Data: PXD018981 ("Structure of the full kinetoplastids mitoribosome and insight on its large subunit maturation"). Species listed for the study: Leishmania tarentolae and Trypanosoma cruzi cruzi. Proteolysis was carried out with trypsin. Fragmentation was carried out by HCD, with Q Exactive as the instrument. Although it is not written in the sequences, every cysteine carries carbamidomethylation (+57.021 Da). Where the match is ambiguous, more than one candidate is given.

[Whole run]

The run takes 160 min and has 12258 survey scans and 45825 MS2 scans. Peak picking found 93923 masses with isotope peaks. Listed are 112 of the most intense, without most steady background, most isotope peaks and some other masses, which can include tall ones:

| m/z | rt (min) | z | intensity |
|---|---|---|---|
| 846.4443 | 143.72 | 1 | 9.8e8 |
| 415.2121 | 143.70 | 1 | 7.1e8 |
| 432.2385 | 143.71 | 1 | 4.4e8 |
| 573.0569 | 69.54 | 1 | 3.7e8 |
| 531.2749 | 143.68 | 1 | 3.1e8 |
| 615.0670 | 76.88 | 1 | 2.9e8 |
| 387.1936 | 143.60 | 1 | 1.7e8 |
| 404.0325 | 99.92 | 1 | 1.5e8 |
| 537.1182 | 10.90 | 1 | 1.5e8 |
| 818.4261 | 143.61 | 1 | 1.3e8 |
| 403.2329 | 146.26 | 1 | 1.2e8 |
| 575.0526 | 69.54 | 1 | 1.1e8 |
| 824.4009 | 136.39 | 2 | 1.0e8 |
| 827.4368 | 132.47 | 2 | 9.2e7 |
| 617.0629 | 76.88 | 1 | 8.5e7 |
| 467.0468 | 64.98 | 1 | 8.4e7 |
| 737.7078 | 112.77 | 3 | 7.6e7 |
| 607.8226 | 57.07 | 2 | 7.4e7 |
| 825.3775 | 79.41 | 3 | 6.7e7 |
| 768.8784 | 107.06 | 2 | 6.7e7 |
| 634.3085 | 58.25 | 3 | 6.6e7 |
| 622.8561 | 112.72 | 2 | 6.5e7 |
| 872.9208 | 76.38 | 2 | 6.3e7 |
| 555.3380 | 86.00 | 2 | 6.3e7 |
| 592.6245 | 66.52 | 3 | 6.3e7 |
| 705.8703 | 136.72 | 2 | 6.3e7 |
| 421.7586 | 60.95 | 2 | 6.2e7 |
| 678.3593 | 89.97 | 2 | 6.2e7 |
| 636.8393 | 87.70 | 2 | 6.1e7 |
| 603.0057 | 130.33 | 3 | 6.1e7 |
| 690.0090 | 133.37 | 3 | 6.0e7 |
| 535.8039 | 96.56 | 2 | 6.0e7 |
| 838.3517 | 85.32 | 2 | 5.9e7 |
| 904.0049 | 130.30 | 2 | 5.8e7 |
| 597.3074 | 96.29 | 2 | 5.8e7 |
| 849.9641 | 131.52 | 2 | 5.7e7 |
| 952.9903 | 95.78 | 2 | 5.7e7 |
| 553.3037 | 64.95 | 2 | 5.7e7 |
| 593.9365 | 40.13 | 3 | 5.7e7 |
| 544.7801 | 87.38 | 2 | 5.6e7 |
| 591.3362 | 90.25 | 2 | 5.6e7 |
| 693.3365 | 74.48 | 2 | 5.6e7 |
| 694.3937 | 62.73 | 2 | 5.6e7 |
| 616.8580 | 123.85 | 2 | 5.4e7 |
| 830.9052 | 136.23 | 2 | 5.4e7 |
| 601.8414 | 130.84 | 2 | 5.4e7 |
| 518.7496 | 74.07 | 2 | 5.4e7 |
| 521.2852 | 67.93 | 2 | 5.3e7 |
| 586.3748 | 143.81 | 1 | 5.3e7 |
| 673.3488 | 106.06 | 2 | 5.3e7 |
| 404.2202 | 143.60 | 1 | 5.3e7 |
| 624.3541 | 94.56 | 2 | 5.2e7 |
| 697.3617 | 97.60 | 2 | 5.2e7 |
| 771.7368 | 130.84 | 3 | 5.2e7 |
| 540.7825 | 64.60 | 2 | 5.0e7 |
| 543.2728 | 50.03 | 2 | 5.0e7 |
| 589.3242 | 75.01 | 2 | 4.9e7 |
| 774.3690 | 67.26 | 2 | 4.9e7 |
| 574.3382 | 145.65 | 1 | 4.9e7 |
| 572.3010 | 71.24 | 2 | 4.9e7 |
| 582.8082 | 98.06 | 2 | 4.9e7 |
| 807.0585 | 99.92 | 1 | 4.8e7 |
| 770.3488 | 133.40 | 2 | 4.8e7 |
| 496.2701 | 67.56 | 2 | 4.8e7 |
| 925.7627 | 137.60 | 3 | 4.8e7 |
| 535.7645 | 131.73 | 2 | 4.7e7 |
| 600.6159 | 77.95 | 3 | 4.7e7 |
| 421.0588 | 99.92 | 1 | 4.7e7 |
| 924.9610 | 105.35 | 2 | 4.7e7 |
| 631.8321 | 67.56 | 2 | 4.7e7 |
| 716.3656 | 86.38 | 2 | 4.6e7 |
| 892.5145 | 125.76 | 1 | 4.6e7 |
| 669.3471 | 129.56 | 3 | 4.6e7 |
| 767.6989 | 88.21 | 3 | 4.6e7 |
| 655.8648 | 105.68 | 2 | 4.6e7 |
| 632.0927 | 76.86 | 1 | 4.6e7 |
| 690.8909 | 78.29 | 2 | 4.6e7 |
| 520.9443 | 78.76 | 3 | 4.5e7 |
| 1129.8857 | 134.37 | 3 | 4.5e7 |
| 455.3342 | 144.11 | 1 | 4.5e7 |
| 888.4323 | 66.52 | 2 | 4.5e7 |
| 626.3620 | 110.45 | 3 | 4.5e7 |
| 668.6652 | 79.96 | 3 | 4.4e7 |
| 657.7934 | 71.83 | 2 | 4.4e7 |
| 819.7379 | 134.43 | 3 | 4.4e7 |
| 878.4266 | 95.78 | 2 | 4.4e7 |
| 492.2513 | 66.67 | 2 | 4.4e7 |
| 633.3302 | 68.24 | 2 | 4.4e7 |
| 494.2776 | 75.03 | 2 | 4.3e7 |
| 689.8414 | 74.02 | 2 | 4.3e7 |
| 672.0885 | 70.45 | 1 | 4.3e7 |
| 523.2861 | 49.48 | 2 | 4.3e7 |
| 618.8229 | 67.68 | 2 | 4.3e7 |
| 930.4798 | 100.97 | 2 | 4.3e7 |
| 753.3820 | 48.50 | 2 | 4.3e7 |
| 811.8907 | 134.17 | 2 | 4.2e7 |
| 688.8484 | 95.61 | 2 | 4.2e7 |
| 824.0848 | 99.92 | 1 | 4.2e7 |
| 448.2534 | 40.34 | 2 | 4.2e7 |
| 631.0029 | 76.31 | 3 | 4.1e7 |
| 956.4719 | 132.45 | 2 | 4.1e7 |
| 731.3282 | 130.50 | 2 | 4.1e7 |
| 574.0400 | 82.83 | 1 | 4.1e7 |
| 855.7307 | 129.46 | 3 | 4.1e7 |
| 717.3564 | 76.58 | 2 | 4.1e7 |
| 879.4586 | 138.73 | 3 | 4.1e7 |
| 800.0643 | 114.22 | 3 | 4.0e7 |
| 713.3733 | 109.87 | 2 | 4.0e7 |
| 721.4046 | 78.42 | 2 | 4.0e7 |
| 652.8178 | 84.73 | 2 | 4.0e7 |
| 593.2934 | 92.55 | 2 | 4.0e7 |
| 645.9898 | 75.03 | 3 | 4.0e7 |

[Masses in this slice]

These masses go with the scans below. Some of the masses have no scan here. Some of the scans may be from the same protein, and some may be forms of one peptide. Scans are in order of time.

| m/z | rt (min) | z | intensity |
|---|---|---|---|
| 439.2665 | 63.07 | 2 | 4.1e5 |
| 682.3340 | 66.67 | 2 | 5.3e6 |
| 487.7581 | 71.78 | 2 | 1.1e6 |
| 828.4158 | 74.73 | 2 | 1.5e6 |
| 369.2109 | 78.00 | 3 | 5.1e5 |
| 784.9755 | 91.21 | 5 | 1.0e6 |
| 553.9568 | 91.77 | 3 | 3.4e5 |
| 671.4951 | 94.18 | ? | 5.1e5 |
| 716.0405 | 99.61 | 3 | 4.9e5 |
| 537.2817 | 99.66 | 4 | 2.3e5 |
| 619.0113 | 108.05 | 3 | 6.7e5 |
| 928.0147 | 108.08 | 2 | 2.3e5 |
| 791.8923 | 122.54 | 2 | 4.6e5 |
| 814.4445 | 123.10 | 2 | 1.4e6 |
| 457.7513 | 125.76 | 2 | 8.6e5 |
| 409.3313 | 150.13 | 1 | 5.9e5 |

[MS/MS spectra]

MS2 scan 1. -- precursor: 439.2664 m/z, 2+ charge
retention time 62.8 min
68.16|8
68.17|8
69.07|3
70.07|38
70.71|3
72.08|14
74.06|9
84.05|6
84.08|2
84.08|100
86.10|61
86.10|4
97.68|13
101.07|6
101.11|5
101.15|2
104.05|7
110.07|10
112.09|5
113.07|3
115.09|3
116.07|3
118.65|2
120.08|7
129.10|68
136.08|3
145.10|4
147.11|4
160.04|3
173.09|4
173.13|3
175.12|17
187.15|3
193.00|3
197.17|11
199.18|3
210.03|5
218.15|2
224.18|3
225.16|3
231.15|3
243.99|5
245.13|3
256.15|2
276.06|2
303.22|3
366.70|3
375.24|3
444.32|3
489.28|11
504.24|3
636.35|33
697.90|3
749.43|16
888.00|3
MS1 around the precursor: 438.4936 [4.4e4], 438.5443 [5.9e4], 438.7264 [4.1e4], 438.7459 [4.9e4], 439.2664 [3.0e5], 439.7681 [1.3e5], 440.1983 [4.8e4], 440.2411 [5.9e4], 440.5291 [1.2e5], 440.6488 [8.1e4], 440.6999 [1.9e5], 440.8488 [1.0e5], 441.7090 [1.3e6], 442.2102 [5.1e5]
Labelled peaks:
m/z 84.08: immonium K-NH3
m/z 86.10: immonium L/I
m/z 101.11: a1
m/z 112.09: immonium R-NH3
m/z 120.08: immonium F
m/z 175.12: y1
m/z 224.18: b2-H2O
m/z 225.16: b2-NH3
m/z 245.13: y2-NH3
m/z 366.70: y6-NH3^2
m/z 375.24: y3
m/z 489.28: y4
m/z 636.35: y5
m/z 749.43: y6
Proposed sequence: KLFNLSR
Chance of being right: 95%
From: 40S ribosomal protein S6 (LtaPh_2121081, A0A640KSX7)

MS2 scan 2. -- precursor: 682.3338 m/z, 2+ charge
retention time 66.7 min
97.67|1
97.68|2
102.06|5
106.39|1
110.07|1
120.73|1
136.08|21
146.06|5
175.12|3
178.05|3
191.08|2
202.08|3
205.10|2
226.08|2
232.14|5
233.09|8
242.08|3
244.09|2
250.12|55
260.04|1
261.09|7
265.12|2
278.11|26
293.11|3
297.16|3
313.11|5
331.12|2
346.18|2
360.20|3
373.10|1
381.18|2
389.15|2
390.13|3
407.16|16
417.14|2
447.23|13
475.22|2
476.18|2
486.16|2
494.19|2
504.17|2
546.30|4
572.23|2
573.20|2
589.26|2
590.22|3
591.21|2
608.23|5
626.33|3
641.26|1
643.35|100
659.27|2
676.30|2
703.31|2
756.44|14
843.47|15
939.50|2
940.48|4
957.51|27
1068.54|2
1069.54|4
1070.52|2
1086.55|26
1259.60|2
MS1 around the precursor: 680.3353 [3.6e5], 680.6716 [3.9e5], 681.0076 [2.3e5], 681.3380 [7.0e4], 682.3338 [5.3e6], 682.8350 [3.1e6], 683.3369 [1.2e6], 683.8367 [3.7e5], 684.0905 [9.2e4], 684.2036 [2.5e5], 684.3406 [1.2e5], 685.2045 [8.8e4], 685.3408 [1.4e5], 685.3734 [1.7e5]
Labelled peaks:
m/z 102.06: immonium E
m/z 136.08: immonium Y
m/z 175.12: y1
m/z 202.08: int(NS)
m/z 226.08: int(EN-H2O)
m/z 232.14: y2
m/z 244.09: int(EN)
m/z 250.12: a2
m/z 261.09: b2-NH3
m/z 265.12: int(YE-CO)
m/z 278.11: b2
m/z 293.11: int(YE)
m/z 313.11: int(ENS-H2O)
m/z 331.12: int(ENS)
m/z 360.20: y3
m/z 389.15: b3-H2O
m/z 390.13: b3-NH3
m/z 407.16: b3
m/z 447.23: y4
m/z 494.19: int(YENS)
m/z 504.17: b4-NH3
m/z 546.30: y5
m/z 590.22: b5-H2O
m/z 591.21: b5-NH3
m/z 608.23: b5
m/z 626.33: y6-NH3
m/z 643.35: y6
m/z 703.31: b6-H2O
m/z 756.44: y7
m/z 843.47: y8
m/z 939.50: y9-H2O
m/z 940.48: y9-NH3
m/z 957.51: y9
m/z 1068.54: y10-H2O
m/z 1069.54: y10-NH3
m/z 1086.55: y10
Proposed sequence: NYENSLPVSQGR
Chance of being right: 99%
From: Complex 1 LYR protein domain-containing protein (LtaPh_3329400, A0A640KWZ1)

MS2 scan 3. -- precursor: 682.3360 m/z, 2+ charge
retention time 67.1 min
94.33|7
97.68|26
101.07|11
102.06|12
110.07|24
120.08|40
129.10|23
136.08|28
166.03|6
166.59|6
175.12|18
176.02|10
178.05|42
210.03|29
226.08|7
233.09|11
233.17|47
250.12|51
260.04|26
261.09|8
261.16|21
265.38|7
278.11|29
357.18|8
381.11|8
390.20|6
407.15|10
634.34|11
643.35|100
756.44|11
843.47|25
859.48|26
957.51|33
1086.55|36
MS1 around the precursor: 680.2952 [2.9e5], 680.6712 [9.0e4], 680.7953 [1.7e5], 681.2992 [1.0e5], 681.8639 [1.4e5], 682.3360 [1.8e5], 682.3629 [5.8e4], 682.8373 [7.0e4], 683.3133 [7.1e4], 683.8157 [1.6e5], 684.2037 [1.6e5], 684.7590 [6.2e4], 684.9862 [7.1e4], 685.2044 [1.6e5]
The same precursor as scan 2 and at about the same time. The peaks in common include scan 2's b2, b3, y1, y6, y7, y8, y9 and y10.
Labelled peaks:
m/z 101.07: immonium Q
m/z 102.06: immonium E
m/z 136.08: immonium Y
m/z 175.12: y1
m/z 250.12: a2
m/z 261.09: b2-NH3
m/z 278.11: b2
m/z 407.15: b3
m/z 643.35: y6
m/z 756.44: y7
m/z 843.47: y8
m/z 957.51: y9
m/z 1086.55: y10
Proposed sequence: NYENSLPVSQGR
Chance of being right: 99%
From: Complex 1 LYR protein domain-containing protein (LtaPh_3329400, A0A640KWZ1)

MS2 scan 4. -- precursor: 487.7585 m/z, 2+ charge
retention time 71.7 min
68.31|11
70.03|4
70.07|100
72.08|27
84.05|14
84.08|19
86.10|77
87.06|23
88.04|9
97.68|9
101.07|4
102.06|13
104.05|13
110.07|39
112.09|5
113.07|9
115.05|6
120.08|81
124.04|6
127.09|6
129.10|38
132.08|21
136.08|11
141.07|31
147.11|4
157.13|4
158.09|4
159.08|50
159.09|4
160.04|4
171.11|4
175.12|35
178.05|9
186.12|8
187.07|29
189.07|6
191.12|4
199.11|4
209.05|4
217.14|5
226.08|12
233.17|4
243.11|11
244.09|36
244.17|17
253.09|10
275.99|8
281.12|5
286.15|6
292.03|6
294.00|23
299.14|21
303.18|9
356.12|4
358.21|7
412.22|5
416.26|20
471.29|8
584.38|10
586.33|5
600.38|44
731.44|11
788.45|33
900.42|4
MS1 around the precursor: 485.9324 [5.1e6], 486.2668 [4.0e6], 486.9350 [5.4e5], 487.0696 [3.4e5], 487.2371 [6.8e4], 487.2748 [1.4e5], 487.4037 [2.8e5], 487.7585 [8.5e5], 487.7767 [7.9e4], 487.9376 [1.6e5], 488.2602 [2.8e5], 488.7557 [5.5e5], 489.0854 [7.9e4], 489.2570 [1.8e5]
Labelled peaks:
m/z 84.05: immonium E-H2O
m/z 86.10: immonium L/I
m/z 101.07: immonium Q
m/z 102.06: immonium E
m/z 104.05: immonium M
m/z 112.09: immonium R-NH3
m/z 158.09: y1-NH3
m/z 159.08: a2
m/z 175.12: y1
m/z 187.07: b2
m/z 226.08: b3-H2O
m/z 244.09: b3
m/z 286.15: y2-NH3
m/z 303.18: y2
m/z 416.26: y3
m/z 600.38: y5
m/z 788.45: y7
Proposed sequence: GEGMLALQR
Chance of being right: 99%
From: Complex 1 LYR protein domain-containing protein (LtaPh_3329400, A0A640KWZ1)

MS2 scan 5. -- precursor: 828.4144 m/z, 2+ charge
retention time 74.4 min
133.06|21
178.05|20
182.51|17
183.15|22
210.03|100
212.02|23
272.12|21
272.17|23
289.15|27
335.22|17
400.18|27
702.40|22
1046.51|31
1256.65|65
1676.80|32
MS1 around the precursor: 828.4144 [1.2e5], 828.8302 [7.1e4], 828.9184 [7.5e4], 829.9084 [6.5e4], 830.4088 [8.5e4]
Labelled peaks:
m/z 272.12: b3
m/z 272.17: y2
m/z 400.18: b4
m/z 1046.51: y10
m/z 1256.65: y12
Proposed sequence: VGDQPIEGVTDTTAPR
Chance of being right: 90%
From: 40S ribosomal protein S6 (LtaPh_2121081, A0A640KSX7)

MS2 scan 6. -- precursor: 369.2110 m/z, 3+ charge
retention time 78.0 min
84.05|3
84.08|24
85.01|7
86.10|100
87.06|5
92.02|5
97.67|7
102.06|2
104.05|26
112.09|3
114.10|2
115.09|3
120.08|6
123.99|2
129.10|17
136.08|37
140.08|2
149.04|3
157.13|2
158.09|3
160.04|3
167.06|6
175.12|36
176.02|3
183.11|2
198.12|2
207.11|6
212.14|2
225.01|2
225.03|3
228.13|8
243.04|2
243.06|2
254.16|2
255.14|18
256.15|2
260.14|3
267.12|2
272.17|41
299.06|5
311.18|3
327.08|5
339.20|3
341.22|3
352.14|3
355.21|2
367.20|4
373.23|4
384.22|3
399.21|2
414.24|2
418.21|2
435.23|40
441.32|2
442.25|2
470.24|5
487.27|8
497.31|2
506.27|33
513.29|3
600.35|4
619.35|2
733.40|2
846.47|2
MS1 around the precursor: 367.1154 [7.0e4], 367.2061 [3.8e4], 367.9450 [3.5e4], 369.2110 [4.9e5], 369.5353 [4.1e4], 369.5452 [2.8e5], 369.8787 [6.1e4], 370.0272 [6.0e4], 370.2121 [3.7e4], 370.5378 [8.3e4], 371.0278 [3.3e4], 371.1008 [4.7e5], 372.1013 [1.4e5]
Labelled peaks:
m/z 84.08: immonium K-NH3
m/z 86.10: immonium L/I
m/z 87.06: immonium N
m/z 104.05: immonium M
m/z 112.09: immonium R-NH3
m/z 136.08: immonium Y
m/z 158.09: y1-NH3
m/z 175.12: y1
m/z 228.13: int(LN)
m/z 254.16: y2-H2O
m/z 255.14: y2-NH3
m/z 260.14: b2
m/z 272.17: y2
m/z 341.22: int(LNI)
m/z 355.21: b3-H2O
m/z 367.20: y6^2
m/z 373.23: b3
m/z 418.21: y3-NH3
m/z 435.23: y3
m/z 470.24: b4-NH3
m/z 487.27: b4
m/z 506.27: y4
m/z 600.35: b5
m/z 619.35: y5
m/z 733.40: y6
m/z 846.47: y7
Proposed sequence: MKLNIAYPR
Chance of being right: 99%
From: 40S ribosomal protein S6 (LtaPh_2121081, A0A640KSX7)

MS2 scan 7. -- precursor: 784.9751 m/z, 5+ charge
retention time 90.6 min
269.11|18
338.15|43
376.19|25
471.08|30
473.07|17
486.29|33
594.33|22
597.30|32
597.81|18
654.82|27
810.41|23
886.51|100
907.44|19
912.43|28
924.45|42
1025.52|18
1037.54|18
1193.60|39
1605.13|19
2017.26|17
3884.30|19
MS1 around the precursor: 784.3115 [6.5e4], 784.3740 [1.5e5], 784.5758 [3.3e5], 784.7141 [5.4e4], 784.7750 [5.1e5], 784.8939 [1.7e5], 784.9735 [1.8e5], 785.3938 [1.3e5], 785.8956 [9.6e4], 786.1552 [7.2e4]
Labelled peaks: -
Proposed sequence: not identified

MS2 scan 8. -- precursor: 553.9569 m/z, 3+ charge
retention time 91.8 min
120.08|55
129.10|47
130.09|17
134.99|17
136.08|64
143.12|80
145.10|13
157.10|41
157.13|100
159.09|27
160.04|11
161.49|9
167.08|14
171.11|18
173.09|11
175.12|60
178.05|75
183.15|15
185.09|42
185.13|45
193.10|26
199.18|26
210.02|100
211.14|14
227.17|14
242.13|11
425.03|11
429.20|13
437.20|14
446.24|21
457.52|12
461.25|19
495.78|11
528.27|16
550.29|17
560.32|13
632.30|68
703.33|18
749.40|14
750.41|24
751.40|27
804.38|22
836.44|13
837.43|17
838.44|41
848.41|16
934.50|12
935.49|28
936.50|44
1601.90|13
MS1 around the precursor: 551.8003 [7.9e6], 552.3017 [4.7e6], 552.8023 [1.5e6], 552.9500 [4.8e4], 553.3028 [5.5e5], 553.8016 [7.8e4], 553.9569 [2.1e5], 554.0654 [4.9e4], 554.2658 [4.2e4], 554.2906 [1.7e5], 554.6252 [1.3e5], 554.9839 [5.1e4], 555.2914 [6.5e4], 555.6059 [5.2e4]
Labelled peaks: -
Proposed sequence: not identified

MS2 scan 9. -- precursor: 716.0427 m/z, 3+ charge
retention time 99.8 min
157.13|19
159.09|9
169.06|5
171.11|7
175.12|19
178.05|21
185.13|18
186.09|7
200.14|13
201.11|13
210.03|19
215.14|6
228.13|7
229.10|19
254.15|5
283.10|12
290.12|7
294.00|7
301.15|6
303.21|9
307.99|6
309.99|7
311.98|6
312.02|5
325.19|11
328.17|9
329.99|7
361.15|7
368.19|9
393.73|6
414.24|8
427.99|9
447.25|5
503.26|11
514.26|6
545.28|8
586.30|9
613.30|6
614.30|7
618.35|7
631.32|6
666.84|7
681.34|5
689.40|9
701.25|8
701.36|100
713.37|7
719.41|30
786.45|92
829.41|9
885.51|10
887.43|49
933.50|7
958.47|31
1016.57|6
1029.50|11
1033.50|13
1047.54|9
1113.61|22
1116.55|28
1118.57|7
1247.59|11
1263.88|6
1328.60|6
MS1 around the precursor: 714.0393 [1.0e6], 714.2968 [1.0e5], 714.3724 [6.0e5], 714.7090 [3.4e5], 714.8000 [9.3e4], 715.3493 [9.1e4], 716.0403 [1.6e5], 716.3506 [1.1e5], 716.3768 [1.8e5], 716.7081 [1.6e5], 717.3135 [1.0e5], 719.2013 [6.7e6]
Labelled peaks:
m/z 175.12: y1
m/z 254.15: int(VPG)
m/z 301.15: int(KDG)
m/z 328.17: int(PMV)
m/z 393.73: y8^2
m/z 586.30: b6
m/z 689.40: y7
m/z 786.45: y8
m/z 829.41: b8
m/z 885.51: y9
m/z 1016.57: y10
m/z 1033.50: b10
m/z 1113.61: y11
Proposed sequence: LRGGSDKDGFPMVPGVLASSR
Chance of being right: 90%
From: 40S ribosomal protein S6 (LtaPh_2121081, A0A640KSX7)
Apparently also in the isolation window: ALMSAAWPTEQAR (2+), giving b2 185.13, y4 503.26, y6 701.36, y7 887.43, y8 958.47, y10 1116.55, y11 1247.59

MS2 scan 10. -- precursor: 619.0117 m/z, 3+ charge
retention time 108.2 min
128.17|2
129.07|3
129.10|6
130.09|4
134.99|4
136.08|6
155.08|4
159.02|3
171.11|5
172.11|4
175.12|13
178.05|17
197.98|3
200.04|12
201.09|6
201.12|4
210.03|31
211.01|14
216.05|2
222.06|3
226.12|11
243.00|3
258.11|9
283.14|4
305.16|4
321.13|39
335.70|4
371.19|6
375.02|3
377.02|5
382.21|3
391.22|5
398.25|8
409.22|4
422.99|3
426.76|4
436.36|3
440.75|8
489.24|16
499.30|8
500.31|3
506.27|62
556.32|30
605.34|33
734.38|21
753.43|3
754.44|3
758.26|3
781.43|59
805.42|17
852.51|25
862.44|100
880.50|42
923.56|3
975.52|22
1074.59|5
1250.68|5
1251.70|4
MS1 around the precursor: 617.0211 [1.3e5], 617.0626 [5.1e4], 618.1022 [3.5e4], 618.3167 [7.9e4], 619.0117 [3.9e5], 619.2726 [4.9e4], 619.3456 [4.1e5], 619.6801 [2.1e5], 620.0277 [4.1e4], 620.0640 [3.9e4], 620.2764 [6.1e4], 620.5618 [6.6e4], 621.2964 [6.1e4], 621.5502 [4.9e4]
Labelled peaks:
m/z 129.07: int(GA)
m/z 155.08: int(GP)
m/z 171.11: int(GI)
m/z 175.12: y1
m/z 201.09: int(AE)
m/z 226.12: int(PQ)
m/z 258.11: int(GAE)
m/z 283.14: int(GPQ)
m/z 305.16: y2-NH3
m/z 371.19: int(LGAE)
m/z 382.21: b8-H2O^2
m/z 391.22: b8^2
m/z 398.25: b4
m/z 409.22: y3
m/z 440.75: b9^2
m/z 489.24: y4-NH3
m/z 499.30: b5
m/z 506.27: y4
m/z 556.32: b6
m/z 605.34: y5
m/z 734.38: y6
m/z 781.43: b8
m/z 805.42: y7
m/z 852.51: a9
m/z 862.44: y8
m/z 880.50: b9
m/z 975.52: y9
m/z 1074.59: y10
m/z 1250.68: b13
Proposed sequence: ARGITGPQVLGAEVPSFR
Chance of being right: 99%
From: Complex 1 LYR protein domain-containing protein (LtaPh_3329400, A0A640KWZ1)

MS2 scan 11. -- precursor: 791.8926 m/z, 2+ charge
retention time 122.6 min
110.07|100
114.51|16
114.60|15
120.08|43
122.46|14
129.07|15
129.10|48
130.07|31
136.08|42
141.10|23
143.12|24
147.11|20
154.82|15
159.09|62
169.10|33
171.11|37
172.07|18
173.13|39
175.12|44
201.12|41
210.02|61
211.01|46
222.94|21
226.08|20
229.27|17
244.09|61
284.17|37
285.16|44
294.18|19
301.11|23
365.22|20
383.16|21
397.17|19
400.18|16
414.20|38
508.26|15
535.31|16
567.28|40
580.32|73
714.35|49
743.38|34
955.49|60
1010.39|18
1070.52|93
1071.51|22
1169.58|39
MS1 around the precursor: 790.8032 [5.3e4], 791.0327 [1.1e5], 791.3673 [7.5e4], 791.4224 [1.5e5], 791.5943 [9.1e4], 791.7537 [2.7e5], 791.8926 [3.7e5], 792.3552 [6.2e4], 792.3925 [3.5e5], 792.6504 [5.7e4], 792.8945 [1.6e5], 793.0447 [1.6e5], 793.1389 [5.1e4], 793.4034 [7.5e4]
Labelled peaks:
m/z 120.08: immonium F
m/z 129.10: y1-H2O
m/z 143.12: a2
m/z 147.11: y1
m/z 171.11: b2
m/z 244.09: int(DGA)
m/z 285.16: b3
m/z 294.18: y2
m/z 301.11: int(GNE)
m/z 397.17: b4-NH3
m/z 400.18: int(GNEV)
m/z 414.20: b4
m/z 567.28: y5
m/z 714.35: y6
m/z 955.49: y9
m/z 1070.52: y10
m/z 1169.58: y11
Proposed sequence: LGNEVDGAIFGSEFK
Chance of being right: 99%
From: 40S ribosomal protein S6 (LtaPh_2121081, A0A640KSX7)

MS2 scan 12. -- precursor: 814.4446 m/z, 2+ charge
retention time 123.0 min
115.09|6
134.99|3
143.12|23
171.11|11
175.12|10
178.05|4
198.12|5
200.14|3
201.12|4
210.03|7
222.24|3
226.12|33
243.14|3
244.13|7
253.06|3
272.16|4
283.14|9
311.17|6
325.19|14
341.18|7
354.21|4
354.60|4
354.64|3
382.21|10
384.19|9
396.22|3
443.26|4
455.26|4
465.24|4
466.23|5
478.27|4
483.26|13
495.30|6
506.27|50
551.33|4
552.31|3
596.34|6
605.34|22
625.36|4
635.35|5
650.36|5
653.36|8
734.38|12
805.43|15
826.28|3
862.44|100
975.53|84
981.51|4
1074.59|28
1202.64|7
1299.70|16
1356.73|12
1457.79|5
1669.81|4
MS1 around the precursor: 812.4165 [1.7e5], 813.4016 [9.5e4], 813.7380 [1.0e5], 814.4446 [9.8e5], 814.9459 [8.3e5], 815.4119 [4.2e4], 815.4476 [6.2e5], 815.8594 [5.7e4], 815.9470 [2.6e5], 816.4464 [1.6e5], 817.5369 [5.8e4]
Compared with scan 10, the neutral mass is about 227.14 Da lighter. The peaks in common include scan 10's y1, y4, y5, y6, y7, y8, y9 and y10. Shifted by that mass: scan 10's b4 to 171.11 (b2 here), b5 to 272.16 (b3 here), b9 to 653.36 (b7 here).
Labelled peaks:
m/z 143.12: a2
m/z 171.11: b2
m/z 175.12: y1
m/z 198.12: int(PQ-CO)
m/z 226.12: int(PQ)
m/z 272.16: b3
m/z 283.14: int(GPQ)
m/z 311.17: b4-H2O
m/z 325.19: int(PQV)
m/z 382.21: int(GPQV)
m/z 384.19: int(TGPQ)
m/z 506.27: y4
m/z 605.34: y5
m/z 625.36: a7
m/z 635.35: b7-H2O
m/z 650.36: y12^2
m/z 653.36: b7
m/z 734.38: y6
m/z 805.43: y7
m/z 862.44: y8
m/z 975.53: y9
m/z 1074.59: y10
m/z 1299.70: y12
m/z 1356.73: y13
m/z 1457.79: y14
Proposed sequence: GITGPQVLGAEVPSFR
Chance of being right: 99%
From: Complex 1 LYR protein domain-containing protein (LtaPh_3329400, A0A640KWZ1)

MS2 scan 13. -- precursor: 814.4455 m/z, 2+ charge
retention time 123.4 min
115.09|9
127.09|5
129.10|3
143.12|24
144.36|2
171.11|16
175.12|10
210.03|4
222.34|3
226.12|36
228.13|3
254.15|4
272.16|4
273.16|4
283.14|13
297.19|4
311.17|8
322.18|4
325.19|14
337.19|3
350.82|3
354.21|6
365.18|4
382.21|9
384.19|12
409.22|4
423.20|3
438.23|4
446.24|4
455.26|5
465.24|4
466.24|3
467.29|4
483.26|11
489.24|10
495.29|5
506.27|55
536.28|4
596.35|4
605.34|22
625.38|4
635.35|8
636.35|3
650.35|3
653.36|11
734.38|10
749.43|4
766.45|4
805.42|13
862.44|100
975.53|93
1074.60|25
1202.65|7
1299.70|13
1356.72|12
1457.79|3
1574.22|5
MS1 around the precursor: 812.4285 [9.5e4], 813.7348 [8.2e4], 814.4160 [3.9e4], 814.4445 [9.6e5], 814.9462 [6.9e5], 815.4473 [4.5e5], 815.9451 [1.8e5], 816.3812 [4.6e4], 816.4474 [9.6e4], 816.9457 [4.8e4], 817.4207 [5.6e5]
Same precursor as scan 12 and at about the same time. Recurring here: scan 12's y7, y8, y9, y10, y12, y12^2, y13 and y14.
Labelled peaks:
m/z 143.12: a2
m/z 171.11: b2
m/z 175.12: y1
m/z 226.12: int(PQ)
m/z 228.13: int(QV)
m/z 254.15: b3-H2O
m/z 272.16: b3
m/z 283.14: int(GPQ)
m/z 311.17: b4-H2O
m/z 322.18: y2
m/z 325.19: int(PQV)
m/z 382.21: int(GPQV)
m/z 384.19: int(TGPQ)
m/z 409.22: y3
m/z 489.24: y4-NH3
m/z 495.29: int(PQVLG)
m/z 506.27: y4
m/z 536.28: b6-H2O
m/z 605.34: y5
m/z 635.35: b7-H2O
m/z 650.35: y12^2
m/z 653.36: b7
m/z 734.38: y6
m/z 749.43: b8-NH3
m/z 766.45: b8
m/z 805.42: y7
m/z 862.44: y8
m/z 975.53: y9
m/z 1074.60: y10
m/z 1202.65: y11
m/z 1299.70: y12
m/z 1356.72: y13
m/z 1457.79: y14
Proposed sequence: GITGPQVLGAEVPSFR
Chance of being right: 99%
From: Complex 1 LYR protein domain-containing protein (LtaPh_3329400, A0A640KWZ1)

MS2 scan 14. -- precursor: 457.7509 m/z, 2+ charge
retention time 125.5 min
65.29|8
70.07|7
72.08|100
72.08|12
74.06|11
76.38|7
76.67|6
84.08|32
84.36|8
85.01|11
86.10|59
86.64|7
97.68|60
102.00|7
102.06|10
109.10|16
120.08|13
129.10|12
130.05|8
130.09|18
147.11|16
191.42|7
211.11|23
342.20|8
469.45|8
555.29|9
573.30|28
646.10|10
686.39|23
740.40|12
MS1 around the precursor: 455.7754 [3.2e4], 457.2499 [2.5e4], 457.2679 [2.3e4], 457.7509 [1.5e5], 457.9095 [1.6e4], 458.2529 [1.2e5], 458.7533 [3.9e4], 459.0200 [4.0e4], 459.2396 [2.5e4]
Labelled peaks:
m/z 72.08: immonium V
m/z 74.06: immonium T
m/z 84.08: immonium K-NH3
m/z 86.10: immonium L/I
m/z 102.06: a1
m/z 129.10: y1-H2O
m/z 130.09: y1-NH3
m/z 147.11: y1
m/z 211.11: b2-H2O
m/z 342.20: b3
m/z 555.29: y5-H2O
m/z 573.30: y5
m/z 686.39: y6
Proposed sequence: EVLTSHTK
Chance of being right: 90%
From: Ubiquitin-protein ligase (ECC02_006464, A0A7J6Y1I1, Trypanosoma cruzi)

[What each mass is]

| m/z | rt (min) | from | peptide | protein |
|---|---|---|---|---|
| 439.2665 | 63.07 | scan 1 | KLFNLSR | 40S ribosomal protein S6 (A0A640KSX7) |
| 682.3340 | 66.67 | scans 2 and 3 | NYENSLPVSQGR | Complex 1 LYR protein domain-containing protein (A0A640KWZ1) |
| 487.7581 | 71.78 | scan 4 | GEGMLALQR | Complex 1 LYR protein domain-containing protein (A0A640KWZ1) |
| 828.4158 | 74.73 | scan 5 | VGDQPIEGVTDTTAPR | 40S ribosomal protein S6 (A0A640KSX7) |
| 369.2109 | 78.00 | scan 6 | MKLNIAYPR | 40S ribosomal protein S6 (A0A640KSX7) |
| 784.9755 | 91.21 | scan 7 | unknown | - |
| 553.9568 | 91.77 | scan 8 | unknown | - |
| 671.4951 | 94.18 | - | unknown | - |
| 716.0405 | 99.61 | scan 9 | LRGGSDKDGFPMVPGVLASSR | 40S ribosomal protein S6 (A0A640KSX7) |
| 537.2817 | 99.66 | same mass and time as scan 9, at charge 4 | LRGGSDKDGFPMVPGVLASSR | 40S ribosomal protein S6 (A0A640KSX7) |
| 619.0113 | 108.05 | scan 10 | ARGITGPQVLGAEVPSFR | Complex 1 LYR protein domain-containing protein (A0A640KWZ1) |
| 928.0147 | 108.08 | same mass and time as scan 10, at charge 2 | ARGITGPQVLGAEVPSFR | Complex 1 LYR protein domain-containing protein (A0A640KWZ1) |
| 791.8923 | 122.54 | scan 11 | LGNEVDGAIFGSEFK | 40S ribosomal protein S6 (A0A640KSX7) |
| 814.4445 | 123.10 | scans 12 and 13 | GITGPQVLGAEVPSFR | Complex 1 LYR protein domain-containing protein (A0A640KWZ1) |
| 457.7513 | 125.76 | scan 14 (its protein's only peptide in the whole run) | EVLTSHTK | Ubiquitin-protein ligase (A0A7J6Y1I1) (rests on one peptide) |
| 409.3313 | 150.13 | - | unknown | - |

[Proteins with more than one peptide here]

- Scans 1, 5, 6, 9 and 11: 5 peptides of 40S ribosomal protein S6 (LtaPh_2121081, A0A640KSX7). These scans cover residues 1-9, 33-47, 53-73, 119-134 and 146-152 of its 249 residues.
- Scans 2, 3, 4, 10, 12 and 13: 4 peptides of Complex 1 LYR protein domain-containing protein (LtaPh_3329400, A0A640KWZ1). These scans cover residues 14-31, 90-98 and 139-150 of its 165 residues.